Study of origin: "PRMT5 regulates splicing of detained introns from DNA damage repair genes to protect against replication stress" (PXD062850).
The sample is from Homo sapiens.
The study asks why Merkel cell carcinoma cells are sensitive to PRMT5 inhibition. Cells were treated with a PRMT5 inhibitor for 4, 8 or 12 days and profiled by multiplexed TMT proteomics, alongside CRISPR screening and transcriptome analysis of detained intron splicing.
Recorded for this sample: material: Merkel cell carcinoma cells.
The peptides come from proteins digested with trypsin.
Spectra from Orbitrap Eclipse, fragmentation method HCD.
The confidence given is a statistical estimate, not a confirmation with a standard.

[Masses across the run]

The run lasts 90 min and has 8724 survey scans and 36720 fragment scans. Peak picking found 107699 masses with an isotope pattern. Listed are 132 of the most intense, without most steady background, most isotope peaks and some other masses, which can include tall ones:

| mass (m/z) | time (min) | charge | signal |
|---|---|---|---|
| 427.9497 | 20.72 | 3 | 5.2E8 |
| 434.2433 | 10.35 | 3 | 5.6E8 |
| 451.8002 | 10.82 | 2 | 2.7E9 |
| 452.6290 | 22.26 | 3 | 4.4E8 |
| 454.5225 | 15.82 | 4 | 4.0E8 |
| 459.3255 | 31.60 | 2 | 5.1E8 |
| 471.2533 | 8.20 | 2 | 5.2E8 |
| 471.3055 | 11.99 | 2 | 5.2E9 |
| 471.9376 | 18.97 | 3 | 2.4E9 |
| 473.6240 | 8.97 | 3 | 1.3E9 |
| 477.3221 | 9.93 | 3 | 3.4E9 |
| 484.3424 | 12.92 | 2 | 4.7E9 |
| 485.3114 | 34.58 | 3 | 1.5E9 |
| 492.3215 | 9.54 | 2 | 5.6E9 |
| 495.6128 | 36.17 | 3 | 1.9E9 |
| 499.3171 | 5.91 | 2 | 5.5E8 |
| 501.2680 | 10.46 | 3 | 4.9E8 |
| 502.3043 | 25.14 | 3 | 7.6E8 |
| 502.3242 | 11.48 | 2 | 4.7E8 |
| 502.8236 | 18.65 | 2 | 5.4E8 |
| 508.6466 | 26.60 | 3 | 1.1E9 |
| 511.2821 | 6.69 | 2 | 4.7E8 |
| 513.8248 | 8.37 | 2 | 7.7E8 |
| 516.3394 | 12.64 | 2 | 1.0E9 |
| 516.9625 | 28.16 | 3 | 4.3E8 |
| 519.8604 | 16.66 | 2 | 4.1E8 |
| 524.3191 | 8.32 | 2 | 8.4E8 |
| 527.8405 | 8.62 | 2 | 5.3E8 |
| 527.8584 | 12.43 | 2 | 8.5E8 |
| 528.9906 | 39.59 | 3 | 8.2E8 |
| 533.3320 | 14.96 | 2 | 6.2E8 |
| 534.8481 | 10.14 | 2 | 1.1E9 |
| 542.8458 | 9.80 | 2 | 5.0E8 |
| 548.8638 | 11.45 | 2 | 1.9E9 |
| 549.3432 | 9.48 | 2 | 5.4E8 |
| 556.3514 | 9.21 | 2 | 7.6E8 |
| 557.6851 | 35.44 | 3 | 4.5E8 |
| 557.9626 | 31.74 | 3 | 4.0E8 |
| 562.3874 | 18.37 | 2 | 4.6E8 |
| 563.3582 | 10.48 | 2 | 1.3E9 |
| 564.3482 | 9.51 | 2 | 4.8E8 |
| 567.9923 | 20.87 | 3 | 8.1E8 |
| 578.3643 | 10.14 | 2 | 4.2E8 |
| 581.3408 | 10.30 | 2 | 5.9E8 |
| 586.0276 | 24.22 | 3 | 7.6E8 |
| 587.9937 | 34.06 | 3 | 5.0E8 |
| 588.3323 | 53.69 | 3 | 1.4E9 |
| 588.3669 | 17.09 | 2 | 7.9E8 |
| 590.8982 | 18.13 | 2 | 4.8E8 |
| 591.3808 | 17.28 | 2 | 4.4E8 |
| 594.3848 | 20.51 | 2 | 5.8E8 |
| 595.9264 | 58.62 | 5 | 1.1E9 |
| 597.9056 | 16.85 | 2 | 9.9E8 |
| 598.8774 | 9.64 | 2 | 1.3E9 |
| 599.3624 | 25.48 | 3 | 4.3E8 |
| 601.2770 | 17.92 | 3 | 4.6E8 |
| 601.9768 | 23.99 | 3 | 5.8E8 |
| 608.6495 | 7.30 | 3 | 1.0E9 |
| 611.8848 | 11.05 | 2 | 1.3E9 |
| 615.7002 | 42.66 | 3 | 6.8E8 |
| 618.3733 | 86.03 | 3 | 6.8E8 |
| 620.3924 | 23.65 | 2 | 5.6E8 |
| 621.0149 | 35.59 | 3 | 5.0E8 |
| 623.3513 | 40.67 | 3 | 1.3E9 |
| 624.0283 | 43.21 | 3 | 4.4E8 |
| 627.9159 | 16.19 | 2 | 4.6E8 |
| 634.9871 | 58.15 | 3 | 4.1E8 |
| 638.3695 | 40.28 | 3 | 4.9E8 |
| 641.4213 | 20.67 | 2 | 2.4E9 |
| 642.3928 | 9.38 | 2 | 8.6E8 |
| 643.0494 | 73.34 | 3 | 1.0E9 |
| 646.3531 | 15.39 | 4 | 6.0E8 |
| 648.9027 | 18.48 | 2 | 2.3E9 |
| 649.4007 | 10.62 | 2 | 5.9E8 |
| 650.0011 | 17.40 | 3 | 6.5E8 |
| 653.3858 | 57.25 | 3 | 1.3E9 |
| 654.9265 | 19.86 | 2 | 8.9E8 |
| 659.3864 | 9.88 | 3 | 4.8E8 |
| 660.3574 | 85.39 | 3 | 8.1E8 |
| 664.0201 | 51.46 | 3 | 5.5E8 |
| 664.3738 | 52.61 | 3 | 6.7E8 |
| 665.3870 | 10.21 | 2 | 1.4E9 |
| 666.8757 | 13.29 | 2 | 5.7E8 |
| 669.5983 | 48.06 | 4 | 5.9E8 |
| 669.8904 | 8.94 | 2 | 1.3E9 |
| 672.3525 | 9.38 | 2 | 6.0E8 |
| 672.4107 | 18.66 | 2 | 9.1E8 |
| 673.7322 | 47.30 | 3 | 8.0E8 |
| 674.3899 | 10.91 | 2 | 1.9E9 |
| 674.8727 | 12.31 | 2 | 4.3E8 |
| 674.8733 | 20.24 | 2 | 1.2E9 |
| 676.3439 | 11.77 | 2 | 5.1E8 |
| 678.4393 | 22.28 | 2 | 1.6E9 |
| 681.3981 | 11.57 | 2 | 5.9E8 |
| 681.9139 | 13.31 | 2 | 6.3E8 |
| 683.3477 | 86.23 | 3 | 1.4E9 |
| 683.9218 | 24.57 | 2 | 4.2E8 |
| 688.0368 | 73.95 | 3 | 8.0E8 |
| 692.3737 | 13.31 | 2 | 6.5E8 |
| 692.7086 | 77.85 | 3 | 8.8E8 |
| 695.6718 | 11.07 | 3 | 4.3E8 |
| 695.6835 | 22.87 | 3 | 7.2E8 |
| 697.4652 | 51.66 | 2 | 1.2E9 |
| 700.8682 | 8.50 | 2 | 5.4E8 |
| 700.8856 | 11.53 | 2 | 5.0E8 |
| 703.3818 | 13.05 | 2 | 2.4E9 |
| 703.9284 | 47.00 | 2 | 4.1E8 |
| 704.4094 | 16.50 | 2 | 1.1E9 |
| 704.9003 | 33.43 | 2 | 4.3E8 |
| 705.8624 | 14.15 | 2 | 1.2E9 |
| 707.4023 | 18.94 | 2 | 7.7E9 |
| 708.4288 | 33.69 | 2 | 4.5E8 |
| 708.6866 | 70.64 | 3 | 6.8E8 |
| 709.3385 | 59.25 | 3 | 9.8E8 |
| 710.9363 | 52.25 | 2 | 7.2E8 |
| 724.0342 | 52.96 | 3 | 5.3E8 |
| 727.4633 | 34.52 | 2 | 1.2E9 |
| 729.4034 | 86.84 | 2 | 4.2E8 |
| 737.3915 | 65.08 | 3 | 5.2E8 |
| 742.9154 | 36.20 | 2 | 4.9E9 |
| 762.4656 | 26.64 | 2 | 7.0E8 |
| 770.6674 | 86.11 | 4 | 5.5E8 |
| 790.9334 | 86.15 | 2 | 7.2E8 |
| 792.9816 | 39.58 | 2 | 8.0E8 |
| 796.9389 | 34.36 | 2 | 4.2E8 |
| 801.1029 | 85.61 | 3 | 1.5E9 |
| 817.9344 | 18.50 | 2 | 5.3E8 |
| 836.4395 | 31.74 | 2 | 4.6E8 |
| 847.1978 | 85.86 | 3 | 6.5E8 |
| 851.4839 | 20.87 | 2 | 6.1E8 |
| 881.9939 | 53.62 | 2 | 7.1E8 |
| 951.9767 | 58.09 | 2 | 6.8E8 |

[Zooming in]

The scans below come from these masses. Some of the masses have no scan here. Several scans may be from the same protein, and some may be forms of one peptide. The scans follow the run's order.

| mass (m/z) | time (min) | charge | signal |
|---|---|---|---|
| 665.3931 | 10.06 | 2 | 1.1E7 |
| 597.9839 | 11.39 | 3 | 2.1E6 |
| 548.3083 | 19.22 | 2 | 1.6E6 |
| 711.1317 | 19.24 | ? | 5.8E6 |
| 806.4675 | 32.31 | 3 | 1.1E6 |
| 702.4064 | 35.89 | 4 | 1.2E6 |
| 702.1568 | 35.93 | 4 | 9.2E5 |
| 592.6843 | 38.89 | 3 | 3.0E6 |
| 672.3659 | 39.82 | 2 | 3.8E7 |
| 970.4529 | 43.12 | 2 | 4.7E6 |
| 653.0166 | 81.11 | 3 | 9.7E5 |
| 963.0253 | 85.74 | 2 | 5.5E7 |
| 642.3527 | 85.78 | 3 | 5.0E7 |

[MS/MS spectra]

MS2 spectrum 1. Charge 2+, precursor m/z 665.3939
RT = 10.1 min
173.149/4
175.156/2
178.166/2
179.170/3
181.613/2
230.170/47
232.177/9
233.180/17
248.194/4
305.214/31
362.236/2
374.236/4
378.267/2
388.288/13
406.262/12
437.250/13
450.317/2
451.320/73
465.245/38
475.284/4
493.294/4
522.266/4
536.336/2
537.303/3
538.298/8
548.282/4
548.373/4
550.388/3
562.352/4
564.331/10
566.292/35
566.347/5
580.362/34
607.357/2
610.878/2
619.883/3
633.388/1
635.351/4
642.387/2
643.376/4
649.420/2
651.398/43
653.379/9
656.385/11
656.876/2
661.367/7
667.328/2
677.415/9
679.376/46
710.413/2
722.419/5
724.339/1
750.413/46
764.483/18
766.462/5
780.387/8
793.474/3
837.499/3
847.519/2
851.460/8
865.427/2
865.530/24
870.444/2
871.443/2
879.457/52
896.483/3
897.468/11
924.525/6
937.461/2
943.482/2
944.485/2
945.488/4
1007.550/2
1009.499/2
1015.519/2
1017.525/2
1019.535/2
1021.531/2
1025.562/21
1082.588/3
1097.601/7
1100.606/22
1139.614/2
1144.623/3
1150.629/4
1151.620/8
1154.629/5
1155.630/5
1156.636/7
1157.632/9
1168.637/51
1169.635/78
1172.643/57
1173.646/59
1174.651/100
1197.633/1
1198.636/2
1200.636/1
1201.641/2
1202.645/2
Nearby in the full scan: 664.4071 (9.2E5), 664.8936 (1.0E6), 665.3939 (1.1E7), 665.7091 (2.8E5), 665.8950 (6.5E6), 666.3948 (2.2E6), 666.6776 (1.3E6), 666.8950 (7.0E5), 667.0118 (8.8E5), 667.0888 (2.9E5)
Fragment matches:
* 451.320 = y1+ +K[TMTpro]
* 566.347 = y2+ +D
* 653.379 = y3+ +S
* 766.462 = y4+ +L
* 837.499 = y5+ +A
* 924.525 = y6+ +S
* 406.262 = b1+ +[TMTpro]-T
* 493.294 = b2+ +S
* 564.331 = b3+ +A
* 677.415 = b4+ +L
* 475.284 = b2-H2O+
* 378.267 = a1+
* 536.336 = a3+
* 649.420 = a4+
* 656.385 = precursor-H2O++
* 305.214 = whole tag
Top hit: [TMTpro]-TSALSDK[TMTpro]
Assignment confidence: very strong
From: Vitamin D-binding protein (GC, Q3MHN5, Bos taurus), a common contaminant

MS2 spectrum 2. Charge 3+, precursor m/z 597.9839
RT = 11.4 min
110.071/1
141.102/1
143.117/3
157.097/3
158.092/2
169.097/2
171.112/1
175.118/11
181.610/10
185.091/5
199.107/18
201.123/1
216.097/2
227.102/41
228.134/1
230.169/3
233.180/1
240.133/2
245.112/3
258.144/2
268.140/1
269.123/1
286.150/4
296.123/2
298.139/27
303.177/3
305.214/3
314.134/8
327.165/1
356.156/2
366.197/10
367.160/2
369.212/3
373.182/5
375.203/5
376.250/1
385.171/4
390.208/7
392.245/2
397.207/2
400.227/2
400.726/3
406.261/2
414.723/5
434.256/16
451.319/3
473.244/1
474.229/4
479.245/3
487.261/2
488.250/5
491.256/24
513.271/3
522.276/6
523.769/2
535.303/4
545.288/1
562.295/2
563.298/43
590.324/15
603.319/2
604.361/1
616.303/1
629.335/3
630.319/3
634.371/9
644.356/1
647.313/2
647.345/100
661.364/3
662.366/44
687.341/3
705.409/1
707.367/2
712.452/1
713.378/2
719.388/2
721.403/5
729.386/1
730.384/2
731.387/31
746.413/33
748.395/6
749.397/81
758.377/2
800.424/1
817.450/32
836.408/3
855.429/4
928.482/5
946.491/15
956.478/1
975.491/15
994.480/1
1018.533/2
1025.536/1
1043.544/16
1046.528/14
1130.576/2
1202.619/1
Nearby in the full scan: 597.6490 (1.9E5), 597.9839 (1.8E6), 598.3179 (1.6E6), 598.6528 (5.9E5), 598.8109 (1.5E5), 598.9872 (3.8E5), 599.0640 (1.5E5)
Fragment matches: none
Top hit: no peptide assigned

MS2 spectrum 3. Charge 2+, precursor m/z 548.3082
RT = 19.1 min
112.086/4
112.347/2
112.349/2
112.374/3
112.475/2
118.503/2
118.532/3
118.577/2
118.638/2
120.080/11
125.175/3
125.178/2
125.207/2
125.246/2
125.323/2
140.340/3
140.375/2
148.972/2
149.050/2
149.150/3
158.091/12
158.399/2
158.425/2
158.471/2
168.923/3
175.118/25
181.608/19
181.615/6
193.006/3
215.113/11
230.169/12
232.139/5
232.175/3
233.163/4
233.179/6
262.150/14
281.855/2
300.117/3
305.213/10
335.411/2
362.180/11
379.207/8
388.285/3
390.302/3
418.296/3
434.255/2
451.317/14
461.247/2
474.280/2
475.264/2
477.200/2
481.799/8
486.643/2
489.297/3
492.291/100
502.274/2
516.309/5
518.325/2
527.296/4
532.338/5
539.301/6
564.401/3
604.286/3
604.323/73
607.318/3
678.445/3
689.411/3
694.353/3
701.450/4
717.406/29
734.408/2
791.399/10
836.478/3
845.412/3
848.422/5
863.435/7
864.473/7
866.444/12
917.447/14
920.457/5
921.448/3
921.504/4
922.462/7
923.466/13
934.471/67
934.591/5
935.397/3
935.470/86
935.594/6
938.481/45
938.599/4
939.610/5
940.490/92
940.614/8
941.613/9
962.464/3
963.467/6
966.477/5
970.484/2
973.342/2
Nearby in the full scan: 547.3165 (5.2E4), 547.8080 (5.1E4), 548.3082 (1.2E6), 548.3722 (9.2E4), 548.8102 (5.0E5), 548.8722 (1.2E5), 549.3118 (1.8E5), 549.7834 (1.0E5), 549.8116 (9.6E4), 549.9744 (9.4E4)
Fragment matches:
* 175.118 = y1+ +R
* 232.139 = y2+ +G
* 379.207 = y3+ +F
* 492.291 = y4+ +I
* 607.318 = y5+ +D
* 694.353 = y6+ +S
* 489.297 = b2+ +[TMTpro]-PS
* 604.323 = b3+ +D
* 717.406 = b4+ +I
* 864.473 = b5+ +F
* 158.091 = y1-NH3+
* 215.113 = y2-NH3+
* 362.180 = y3-NH3+
* 474.280 = y4-H2O+
* 475.264 = y4-NH3+
* 689.411 = a4+
* 836.478 = a5+
* 539.301 = precursor-H2O++
* 112.086 = immonium R-NH3
* 120.080 = immonium F
* 305.213 = whole tag
Top hit: [TMTpro]-PSDIFGR
Assignment confidence: very strong
From: NADH dehydrogenase [ubiquinone] 1 alpha subcomplex subunit 9, mitochondrial (NDUFA9, Q16795)

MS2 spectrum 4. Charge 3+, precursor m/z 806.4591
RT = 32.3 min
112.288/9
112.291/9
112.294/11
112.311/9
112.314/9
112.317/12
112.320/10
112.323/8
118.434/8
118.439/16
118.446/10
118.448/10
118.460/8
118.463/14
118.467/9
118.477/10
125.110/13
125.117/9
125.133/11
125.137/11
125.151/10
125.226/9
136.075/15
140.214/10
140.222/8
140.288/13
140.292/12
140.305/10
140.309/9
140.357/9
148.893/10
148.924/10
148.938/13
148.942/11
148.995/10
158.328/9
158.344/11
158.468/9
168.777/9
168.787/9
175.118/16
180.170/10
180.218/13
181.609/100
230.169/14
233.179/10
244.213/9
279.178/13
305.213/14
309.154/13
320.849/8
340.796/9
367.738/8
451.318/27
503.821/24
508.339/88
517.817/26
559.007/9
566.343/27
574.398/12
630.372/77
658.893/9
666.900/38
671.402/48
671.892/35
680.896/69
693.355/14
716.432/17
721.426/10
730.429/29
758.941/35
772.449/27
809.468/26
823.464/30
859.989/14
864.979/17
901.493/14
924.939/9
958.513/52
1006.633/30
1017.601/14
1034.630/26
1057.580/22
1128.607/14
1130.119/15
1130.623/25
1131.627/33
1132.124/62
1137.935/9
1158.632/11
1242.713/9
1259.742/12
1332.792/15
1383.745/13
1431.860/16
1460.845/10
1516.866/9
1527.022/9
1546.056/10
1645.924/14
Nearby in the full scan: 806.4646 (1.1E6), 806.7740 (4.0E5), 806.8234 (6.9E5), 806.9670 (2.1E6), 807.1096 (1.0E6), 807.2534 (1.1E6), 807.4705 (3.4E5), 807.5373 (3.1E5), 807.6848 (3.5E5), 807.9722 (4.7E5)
Fragment matches:
* 451.318 = y1+ +K[TMTpro]
* 508.339 = y2+ +G
* 671.402 = y3+ +Y
* 772.449 = y4+ +T
* 901.493 = y5+ +E
* 958.513 = y6+ +G
* 1057.580 = y7+ +V
* 1158.632 = y8+ +T
* 1383.745 = y10+ +PQ
* 574.398 = b2+ +[TMTpro]-LR
* 1034.630 = b6+
* 517.817 = b6++
* 566.343 = b7++ +P
* 1259.742 = b8+ +Q
* 630.372 = b8++
* 680.896 = b9++ +T
* 730.429 = b10++ +V
* 1516.866 = b11+ +G
* 758.941 = b11++
* 1645.924 = b12+ +E
* 823.464 = b12++
* 1017.601 = b6-NH3+
* 1242.713 = b8-NH3+
* 671.892 = b9-H2O++
* 721.426 = b10-H2O++
* 864.979 = b13-H2O++
* 1006.633 = a6+
* 136.075 = immonium Y
* 305.213 = whole tag
Top hit: [TMTpro]-LRPLSYPQTVGETYGK[TMTpro]
Assignment confidence: very strong
From: Isoform B of Ras-related C3 botulinum toxin substrate 1 (RAC1, P63000-2)

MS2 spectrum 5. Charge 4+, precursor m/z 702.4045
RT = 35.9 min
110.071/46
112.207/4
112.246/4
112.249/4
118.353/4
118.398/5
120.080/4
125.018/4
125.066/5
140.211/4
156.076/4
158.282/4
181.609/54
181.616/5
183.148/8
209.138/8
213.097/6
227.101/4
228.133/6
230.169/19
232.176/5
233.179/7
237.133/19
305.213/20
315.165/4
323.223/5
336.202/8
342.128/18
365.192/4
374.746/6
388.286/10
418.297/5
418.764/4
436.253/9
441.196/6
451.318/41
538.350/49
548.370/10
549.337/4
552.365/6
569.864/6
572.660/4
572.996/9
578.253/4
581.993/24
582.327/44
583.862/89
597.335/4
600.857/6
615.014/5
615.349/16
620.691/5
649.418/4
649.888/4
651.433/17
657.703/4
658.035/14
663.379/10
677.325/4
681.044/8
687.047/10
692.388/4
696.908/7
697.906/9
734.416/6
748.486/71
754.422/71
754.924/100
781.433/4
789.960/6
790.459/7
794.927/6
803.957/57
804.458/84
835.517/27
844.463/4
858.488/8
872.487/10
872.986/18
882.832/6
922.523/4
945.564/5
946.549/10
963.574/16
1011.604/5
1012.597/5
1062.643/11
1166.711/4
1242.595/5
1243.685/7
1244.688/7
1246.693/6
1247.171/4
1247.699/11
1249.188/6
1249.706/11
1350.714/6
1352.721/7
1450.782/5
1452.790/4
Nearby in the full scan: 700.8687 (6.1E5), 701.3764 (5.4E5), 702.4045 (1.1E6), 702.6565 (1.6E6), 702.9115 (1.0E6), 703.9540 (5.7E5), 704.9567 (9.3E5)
Fragment matches:
* 451.318 = y1+ +K[TMTpro]
* 538.350 = y2+ +S
* 651.433 = y3+ +L
* 748.486 = y4+ +P
* 374.746 = y4++
* 835.517 = y5+ +S
* 963.574 = y6+ +Q
* 1062.643 = y7+ +V
* 649.888 = y9++ +VH
* 436.253 = b1+ +[TMTpro]-M
* 549.337 = b2+ +L
* 663.379 = b3+ +N
* 734.416 = b4+ +A
* 1166.711 = b5+ +K[TMTpro]
* 583.862 = b5++
* 696.908 = b7++ +PE
* 754.422 = b8++ +D
* 803.957 = b9++ +V
* 872.487 = b10++ +H
* 581.993 = b10+++
* 615.014 = b11+++ +V
* 657.703 = b12+++ +Q
* 945.564 = y6-H2O+
* 946.549 = y6-NH3+
* 209.138 = int. VH-CO
* 227.101 = int. PE
* 228.133 = int. LN
* 237.133 = int. VH
* 315.165 = int. VQS
* 336.202 = int. VHV
* 342.128 = int. PED
* 365.192 = int. HVQ
* 441.196 = int. PEDV
* 578.253 = int. PEDVH
* 677.325 = int. PEDVHV
* 110.071 = immonium H
* 305.213 = whole tag
* 582.327 = b10+++ M+1
* 615.349 = b11+++ M+1
* 658.035 = b12+++ M+1
* 754.924 = b8++ M+1
* 804.458 = b9++ M+1
* 872.986 = b10++ M+1
Top hit: [TMTpro]-MLNAK[TMTpro]PEDVHVQSPLSK[TMTpro] selected as M+1
Assignment confidence: very strong
From: Sentrin-specific protease 7 (SENP7, Q9BQF6)

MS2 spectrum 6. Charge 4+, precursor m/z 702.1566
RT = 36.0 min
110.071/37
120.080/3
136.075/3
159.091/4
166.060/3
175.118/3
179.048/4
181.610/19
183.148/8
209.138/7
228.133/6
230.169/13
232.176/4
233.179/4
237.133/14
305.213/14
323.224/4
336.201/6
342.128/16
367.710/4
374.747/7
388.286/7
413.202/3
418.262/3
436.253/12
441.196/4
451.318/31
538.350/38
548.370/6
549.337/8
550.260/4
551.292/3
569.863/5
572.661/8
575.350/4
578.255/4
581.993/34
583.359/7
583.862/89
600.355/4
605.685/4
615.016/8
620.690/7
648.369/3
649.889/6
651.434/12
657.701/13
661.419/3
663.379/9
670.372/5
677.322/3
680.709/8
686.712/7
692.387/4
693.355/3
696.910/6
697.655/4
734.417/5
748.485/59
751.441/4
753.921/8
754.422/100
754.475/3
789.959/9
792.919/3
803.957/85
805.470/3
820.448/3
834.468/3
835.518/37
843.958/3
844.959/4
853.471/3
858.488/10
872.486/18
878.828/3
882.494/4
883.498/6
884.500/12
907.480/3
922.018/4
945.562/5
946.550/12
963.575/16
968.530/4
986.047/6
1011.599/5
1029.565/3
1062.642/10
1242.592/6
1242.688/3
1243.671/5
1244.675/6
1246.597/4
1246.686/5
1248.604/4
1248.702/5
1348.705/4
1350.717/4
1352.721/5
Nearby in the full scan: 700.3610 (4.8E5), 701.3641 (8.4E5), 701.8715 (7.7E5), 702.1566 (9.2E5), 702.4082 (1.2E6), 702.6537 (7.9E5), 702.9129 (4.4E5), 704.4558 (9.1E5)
Fragment matches:
* 451.318 = y1+ +K[TMTpro]
* 538.350 = y2+ +S
* 651.434 = y3+ +L
* 748.485 = y4+ +P
* 374.747 = y4++
* 835.518 = y5+ +S
* 418.262 = y5++
* 963.575 = y6+ +Q
* 1062.642 = y7+ +V
* 600.355 = y8++ +H
* 649.889 = y9++ +V
* 820.448 = y12++ +PED
* 436.253 = b1+ +[TMTpro]-M
* 549.337 = b2+ +L
* 663.379 = b3+ +N
* 734.417 = b4+ +A
* 583.862 = b5++ +K[TMTpro]
* 696.910 = b7++ +PE
* 754.422 = b8++ +D
* 803.957 = b9++ +V
* 872.486 = b10++ +H
* 581.993 = b10+++
* 922.018 = b11++ +V
* 615.016 = b11+++
* 986.047 = b12++ +Q
* 657.701 = b12+++
* 1029.565 = b13++ +S
* 686.712 = b13+++
* 945.562 = y6-H2O+
* 946.550 = y6-NH3+
* 575.350 = b5-NH3++
* 697.655 = precursor-H2O++++
* 209.138 = int. VH-CO
* 228.133 = int. LN
* 237.133 = int. VH
* 336.201 = int. VHV
* 342.128 = int. PED
* 441.196 = int. PEDV
* 578.255 = int. PEDVH
* 677.322 = int. PEDVHV
* 110.071 = immonium H
* 305.213 = whole tag
Top hit: [TMTpro]-MLNAK[TMTpro]PEDVHVQSPLSK[TMTpro]
Assignment confidence: very strong
From: Sentrin-specific protease 7 (SENP7, Q9BQF6)

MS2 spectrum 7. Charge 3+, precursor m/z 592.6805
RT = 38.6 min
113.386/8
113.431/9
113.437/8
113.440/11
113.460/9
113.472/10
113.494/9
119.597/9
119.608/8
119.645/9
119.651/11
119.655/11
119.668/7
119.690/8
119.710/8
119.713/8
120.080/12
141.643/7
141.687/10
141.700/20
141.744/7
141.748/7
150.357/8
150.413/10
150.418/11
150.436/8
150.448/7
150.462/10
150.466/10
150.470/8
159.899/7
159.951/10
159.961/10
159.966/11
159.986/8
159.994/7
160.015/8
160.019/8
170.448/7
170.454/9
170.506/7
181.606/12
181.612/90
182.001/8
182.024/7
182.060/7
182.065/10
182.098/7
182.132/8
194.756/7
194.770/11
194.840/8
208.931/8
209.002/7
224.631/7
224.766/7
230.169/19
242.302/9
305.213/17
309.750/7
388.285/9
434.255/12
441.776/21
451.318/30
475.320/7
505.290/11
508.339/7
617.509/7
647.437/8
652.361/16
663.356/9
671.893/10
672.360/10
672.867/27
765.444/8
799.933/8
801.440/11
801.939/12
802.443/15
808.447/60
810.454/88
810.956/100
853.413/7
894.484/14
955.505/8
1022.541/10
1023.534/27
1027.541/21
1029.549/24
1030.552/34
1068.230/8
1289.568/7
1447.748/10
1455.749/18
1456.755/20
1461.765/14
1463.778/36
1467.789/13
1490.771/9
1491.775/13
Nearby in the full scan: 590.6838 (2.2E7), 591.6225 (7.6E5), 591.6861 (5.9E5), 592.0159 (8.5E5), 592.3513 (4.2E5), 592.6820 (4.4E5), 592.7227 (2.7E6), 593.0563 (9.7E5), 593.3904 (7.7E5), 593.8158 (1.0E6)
Fragment matches:
* 451.318 = y1+ +K[TMTpro]
* 441.776 = y4++ +QFR
* 671.893 = y8++
* 434.255 = b1+ +[TMTpro]-E
* 505.290 = b2+ +A
* 652.361 = b3+ +F
* 765.444 = b4+ +L
* 894.484 = b5+ +E
* 1022.541 = b6+ +Q
* 663.356 = b8++ +FR
* 120.080 = immonium F
* 305.213 = whole tag
Top hit: [TMTpro]-EAFLEQFRK[TMTpro]
Assignment confidence: strong
From: Tubulin gamma-1 chain (TUBG1, P23258)

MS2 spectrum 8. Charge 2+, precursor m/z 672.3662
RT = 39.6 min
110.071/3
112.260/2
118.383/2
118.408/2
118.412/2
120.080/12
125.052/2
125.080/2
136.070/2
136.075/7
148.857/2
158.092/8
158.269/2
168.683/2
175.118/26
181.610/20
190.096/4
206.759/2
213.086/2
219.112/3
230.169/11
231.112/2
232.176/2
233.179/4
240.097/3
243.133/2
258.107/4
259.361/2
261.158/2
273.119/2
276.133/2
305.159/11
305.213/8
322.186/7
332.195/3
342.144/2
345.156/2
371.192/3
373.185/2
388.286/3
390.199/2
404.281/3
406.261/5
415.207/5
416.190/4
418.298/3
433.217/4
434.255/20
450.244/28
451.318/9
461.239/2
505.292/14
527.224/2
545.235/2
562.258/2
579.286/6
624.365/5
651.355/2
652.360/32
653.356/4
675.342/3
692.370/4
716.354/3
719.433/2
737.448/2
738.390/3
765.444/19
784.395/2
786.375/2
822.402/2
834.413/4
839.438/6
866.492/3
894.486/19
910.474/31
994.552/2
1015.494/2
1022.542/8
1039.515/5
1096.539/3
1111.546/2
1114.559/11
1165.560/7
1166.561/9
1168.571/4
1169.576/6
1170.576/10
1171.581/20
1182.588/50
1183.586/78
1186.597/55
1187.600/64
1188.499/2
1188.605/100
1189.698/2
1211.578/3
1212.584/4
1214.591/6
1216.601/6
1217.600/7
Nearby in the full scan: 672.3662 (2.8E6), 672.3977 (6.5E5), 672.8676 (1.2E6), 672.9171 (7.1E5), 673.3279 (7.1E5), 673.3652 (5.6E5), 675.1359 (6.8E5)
Against scan 7, the neutral mass is about 432.30 Da lighter. Recurring here: that scan's b1+, b2+, b3+, b4+, b5+ and b6+.
Fragment matches:
* 175.118 = y1+ +R
* 322.186 = y2+ +F
* 450.244 = y3+ +Q
* 579.286 = y4+ +E
* 692.370 = y5+ +L
* 839.438 = y6+ +F
* 910.474 = y7+ +A
* 434.255 = b1+ +[TMTpro]-E
* 505.292 = b2+ +A
* 652.360 = b3+ +F
* 765.444 = b4+ +L
* 894.486 = b5+ +E
* 1022.542 = b6+ +Q
* 158.092 = y1-NH3+
* 305.159 = y2-NH3+
* 433.217 = y3-NH3+
* 562.258 = y4-NH3+
* 675.342 = y5-NH3+
* 406.261 = a1+
* 624.365 = a3+
* 737.448 = a4+
* 866.492 = a5+
* 994.552 = a6+
* 332.195 = int. AFL
* 371.192 = int. LEQ
* 390.199 = int. FLE
* 461.239 = int. AFLE
* 120.080 = immonium F
* 305.213 = whole tag
Top hit: [TMTpro]-EAFLEQFR
Assignment confidence: very strong
From: Tubulin gamma-1 chain (TUBG1, P23258)

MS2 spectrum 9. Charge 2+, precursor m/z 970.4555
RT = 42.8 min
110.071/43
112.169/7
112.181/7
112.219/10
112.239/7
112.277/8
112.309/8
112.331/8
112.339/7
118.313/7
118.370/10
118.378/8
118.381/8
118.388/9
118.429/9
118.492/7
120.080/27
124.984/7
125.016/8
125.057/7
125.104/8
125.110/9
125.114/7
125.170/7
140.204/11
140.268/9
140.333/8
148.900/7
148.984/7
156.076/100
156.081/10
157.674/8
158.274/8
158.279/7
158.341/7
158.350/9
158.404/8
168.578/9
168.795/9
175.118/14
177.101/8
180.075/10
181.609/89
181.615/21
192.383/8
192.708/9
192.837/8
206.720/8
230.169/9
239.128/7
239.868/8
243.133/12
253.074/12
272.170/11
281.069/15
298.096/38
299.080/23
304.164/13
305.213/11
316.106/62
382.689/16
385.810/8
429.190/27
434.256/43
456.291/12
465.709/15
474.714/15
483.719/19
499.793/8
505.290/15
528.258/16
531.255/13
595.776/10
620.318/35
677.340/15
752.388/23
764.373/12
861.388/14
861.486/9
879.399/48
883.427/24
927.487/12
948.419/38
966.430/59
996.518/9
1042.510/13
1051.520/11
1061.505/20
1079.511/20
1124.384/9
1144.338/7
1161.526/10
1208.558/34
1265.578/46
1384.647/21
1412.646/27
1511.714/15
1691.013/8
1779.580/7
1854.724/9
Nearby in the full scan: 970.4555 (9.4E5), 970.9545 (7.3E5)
Fragment matches:
* 156.076 = y1+ +H
* 316.106 = y2+ +C[Carbamidomethyl]
* 429.190 = y3+ +L
* 528.258 = y4+ +V
* 861.388 = y7+ +EGF
* 1061.505 = y9+ +SL
* 531.255 = y9++
* 434.256 = b1+ +[TMTpro]-E
* 505.290 = b2+ +A
* 620.318 = b3+ +D
* 677.340 = b4+ +G
* 764.373 = b5+ +S
* 879.399 = b6+ +D
* 966.430 = b7+ +S
* 1079.511 = b8+ +L
* 1208.558 = b9+ +E
* 1265.578 = b10+ +G
* 1412.646 = b11+ +F
* 1511.714 = b12+ +V
* 298.096 = y2-H2O+
* 948.419 = b7-H2O+
* 1051.520 = a8+
* 1384.647 = a11+
* 243.133 = int. LE
* 304.164 = int. GFV
* 110.071 = immonium H
* 120.080 = immonium F
* 305.213 = whole tag
Top hit: [TMTpro]-EADGSDSLEGFVLC[Carbamidomethyl]H
Assignment confidence: very strong
From: Tubulin gamma-1 chain (TUBG1, P23258) (or a close relative)

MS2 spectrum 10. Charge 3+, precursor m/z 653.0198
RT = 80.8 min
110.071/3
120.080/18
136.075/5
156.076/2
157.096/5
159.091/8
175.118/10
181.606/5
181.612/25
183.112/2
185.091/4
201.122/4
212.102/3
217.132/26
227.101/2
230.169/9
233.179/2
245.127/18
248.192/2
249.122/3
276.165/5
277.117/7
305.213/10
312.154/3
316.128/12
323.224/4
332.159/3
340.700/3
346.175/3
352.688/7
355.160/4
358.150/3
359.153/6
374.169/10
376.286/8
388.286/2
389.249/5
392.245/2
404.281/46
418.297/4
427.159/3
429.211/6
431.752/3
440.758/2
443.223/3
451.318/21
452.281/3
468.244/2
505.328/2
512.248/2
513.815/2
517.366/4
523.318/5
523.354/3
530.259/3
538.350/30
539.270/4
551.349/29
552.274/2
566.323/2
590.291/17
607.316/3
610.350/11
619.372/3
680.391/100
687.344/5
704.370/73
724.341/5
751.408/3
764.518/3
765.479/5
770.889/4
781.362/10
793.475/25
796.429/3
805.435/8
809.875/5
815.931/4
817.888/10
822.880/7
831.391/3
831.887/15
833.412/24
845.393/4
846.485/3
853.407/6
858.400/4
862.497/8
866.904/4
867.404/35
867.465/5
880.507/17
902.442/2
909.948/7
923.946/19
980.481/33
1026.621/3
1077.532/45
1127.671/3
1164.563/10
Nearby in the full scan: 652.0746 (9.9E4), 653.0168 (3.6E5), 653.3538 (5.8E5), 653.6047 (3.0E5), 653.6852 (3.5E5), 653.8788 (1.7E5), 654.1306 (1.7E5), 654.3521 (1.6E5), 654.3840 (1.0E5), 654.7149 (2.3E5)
Fragment matches:
* 175.118 = y1+ +R
* 276.165 = y2+ +T
* 389.249 = y3+ +I
* 607.316 = y4+ +W[Dioxidation]
* 704.370 = y5+ +P
* 352.688 = y5++
* 833.412 = y6+ +E
* 980.481 = y7+ +F
* 1077.532 = y8+ +P
* 539.270 = y8++
* 1164.563 = y9+ +S
* 404.281 = b1+ +[TMTpro]-V
* 551.349 = b2+ +F
* 680.391 = b3+ +E
* 793.475 = b4+ +I
* 880.507 = b5+ +S
* 590.291 = y4-NH3+
* 687.344 = y5-NH3+
* 530.259 = y8-H2O++
* 862.497 = b5-H2O+
* 376.286 = a1+
* 523.354 = a2+
* 765.479 = a4+
* 157.096 = int. SP-CO
* 183.112 = int. IS-H2O
* 185.091 = int. SP
* 201.122 = int. IS
* 217.132 = int. PF-CO
* 227.101 = int. EP
* 245.127 = int. PF
* 249.122 = int. FE-CO
* 277.117 = int. FE
* 316.128 = int. PW[Dioxidation]
* 332.159 = int. W[Dioxidation]I
* 374.169 = int. PFE
* 429.211 = int. PW[Dioxidation]I
* 120.080 = immonium F
* 159.091 = immonium W
* 305.213 = whole tag
Top hit: [TMTpro]-VFEISPFEPW[Dioxidation]ITR
Assignment confidence: strong
From: NADH dehydrogenase [ubiquinone] 1 alpha subcomplex subunit 9, mitochondrial (NDUFA9, Q16795)

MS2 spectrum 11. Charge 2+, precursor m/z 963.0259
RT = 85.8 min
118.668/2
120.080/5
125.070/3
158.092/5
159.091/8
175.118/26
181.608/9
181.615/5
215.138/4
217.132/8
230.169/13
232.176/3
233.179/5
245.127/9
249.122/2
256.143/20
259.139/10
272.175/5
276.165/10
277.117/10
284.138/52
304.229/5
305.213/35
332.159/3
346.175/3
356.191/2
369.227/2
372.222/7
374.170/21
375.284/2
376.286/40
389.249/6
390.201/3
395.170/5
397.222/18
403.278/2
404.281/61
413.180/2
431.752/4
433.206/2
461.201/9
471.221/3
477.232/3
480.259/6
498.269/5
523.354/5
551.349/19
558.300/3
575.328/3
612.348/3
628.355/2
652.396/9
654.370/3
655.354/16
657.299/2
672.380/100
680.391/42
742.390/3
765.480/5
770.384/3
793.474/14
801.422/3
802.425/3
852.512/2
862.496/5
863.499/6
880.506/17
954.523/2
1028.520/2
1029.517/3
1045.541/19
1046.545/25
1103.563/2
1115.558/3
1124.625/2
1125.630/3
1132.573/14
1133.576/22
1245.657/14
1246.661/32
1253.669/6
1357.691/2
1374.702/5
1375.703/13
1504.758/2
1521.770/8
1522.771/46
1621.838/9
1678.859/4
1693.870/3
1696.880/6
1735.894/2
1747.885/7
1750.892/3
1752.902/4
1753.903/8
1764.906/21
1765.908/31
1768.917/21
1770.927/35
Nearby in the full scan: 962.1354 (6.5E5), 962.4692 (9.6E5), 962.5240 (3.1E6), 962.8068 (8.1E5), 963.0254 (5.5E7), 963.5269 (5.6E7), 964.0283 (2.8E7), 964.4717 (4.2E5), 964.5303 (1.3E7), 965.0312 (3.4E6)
Relative to scan 10, this peptide measures about 32.00 Da lighter. Shared peaks include scan 10's b1+, b2+, b3+, b4+, b5+, y1+, y2+ and y3+. Shifted by that mass: scan 10's y4+ to 575.328, y5+ to 672.380, y6+ to 801.422, y8+ to 1045.541, y9+ to 1132.573.
Fragment matches:
* 175.118 = y1+ +R
* 276.165 = y2+ +T
* 389.249 = y3+ +I
* 575.328 = y4+ +W
* 672.380 = y5+ +P
* 801.422 = y6+ +E
* 1045.541 = y8+ +PF
* 1132.573 = y9+ +S
* 1245.657 = y10+ +I
* 1374.702 = y11+ +E
* 1521.770 = y12+ +F
* 404.281 = b1+ +[TMTpro]-V
* 551.349 = b2+ +F
* 680.391 = b3+ +E
* 793.474 = b4+ +I
* 880.506 = b5+ +S
* 1124.625 = b7+ +PF
* 1253.669 = b8+ +E
* 158.092 = y1-NH3+
* 259.139 = y2-NH3+
* 372.222 = y3-NH3+
* 558.300 = y4-NH3+
* 654.370 = y5-H2O+
* 655.354 = y5-NH3+
* 1028.520 = y8-NH3+
* 862.496 = b5-H2O+
* 376.286 = a1+
* 523.354 = a2+
* 652.396 = a3+
* 765.480 = a4+
* 852.512 = a5+
* 215.138 = int. IT
* 217.132 = int. PF-CO
* 245.127 = int. PF
* 249.122 = int. FE-CO
* 256.143 = int. PW-CO
* 277.117 = int. FE
* 284.138 = int. PW
* 332.159 = int. SPF
* 374.170 = int. PFE
* 390.201 = int. FEI
* 395.170 = int. EPW-H2O
* 397.222 = int. PWI
* 413.180 = int. EPW
* 461.201 = int. SPFE
* 471.221 = int. PFEP
* 477.232 = int. FEIS
* 498.269 = int. PWIT
* 657.299 = int. PFEPW
* 770.384 = int. PFEPWI
* 120.080 = immonium F
* 159.091 = immonium W
* 305.213 = whole tag
Top hit: [TMTpro]-VFEISPFEPWITR
Assignment confidence: very strong
From: NADH dehydrogenase [ubiquinone] 1 alpha subcomplex subunit 9, mitochondrial (NDUFA9, Q16795)

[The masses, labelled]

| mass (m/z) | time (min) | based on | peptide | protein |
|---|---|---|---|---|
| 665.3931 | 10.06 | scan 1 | [TMTpro]-TSALSDK[TMTpro] | GC of Bos taurus, a contaminant |
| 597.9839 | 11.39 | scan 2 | not assigned | - |
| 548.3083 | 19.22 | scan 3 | [TMTpro]-PSDIFGR | NDUFA9 |
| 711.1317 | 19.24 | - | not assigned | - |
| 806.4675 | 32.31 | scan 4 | [TMTpro]-LRPLSYPQTVGETYGK[TMTpro] | RAC1 |
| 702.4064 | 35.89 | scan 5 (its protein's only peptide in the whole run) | [TMTpro]-MLNAK[TMTpro]PEDVHVQSPLSK[TMTpro] selected as M+1 | SENP7 (rests on one peptide) |
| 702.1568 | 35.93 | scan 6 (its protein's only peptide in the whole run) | [TMTpro]-MLNAK[TMTpro]PEDVHVQSPLSK[TMTpro] | SENP7 (rests on one peptide) |
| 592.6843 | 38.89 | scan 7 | [TMTpro]-EAFLEQFRK[TMTpro] | TUBG1 |
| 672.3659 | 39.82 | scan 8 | [TMTpro]-EAFLEQFR | TUBG1 |
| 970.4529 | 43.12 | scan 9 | [TMTpro]-EADGSDSLEGFVLC[Carbamidomethyl]H | TUBG1 (or a close relative) |
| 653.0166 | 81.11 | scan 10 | [TMTpro]-VFEISPFEPW[Dioxidation]ITR | NDUFA9 |
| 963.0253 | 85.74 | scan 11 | [TMTpro]-VFEISPFEPWITR | NDUFA9 |
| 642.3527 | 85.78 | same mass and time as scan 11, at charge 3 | [TMTpro]-VFEISPFEPWITR | NDUFA9 |

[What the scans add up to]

- Scans 3, 10 and 11: 2 peptides of NADH dehydrogenase [ubiquinone] 1 alpha subcomplex subunit 9, mitochondrial (NDUFA9, Q16795). These scans cover residues 203-209 and 304-316 of its 377 residues.
- Scans 7, 8 and 9: 3 peptides of Tubulin gamma-1 chain (TUBG1, P23258). These scans cover residues 125-139 and 402-410 of its 451 residues. 1 of the peptides could also come from a close relative.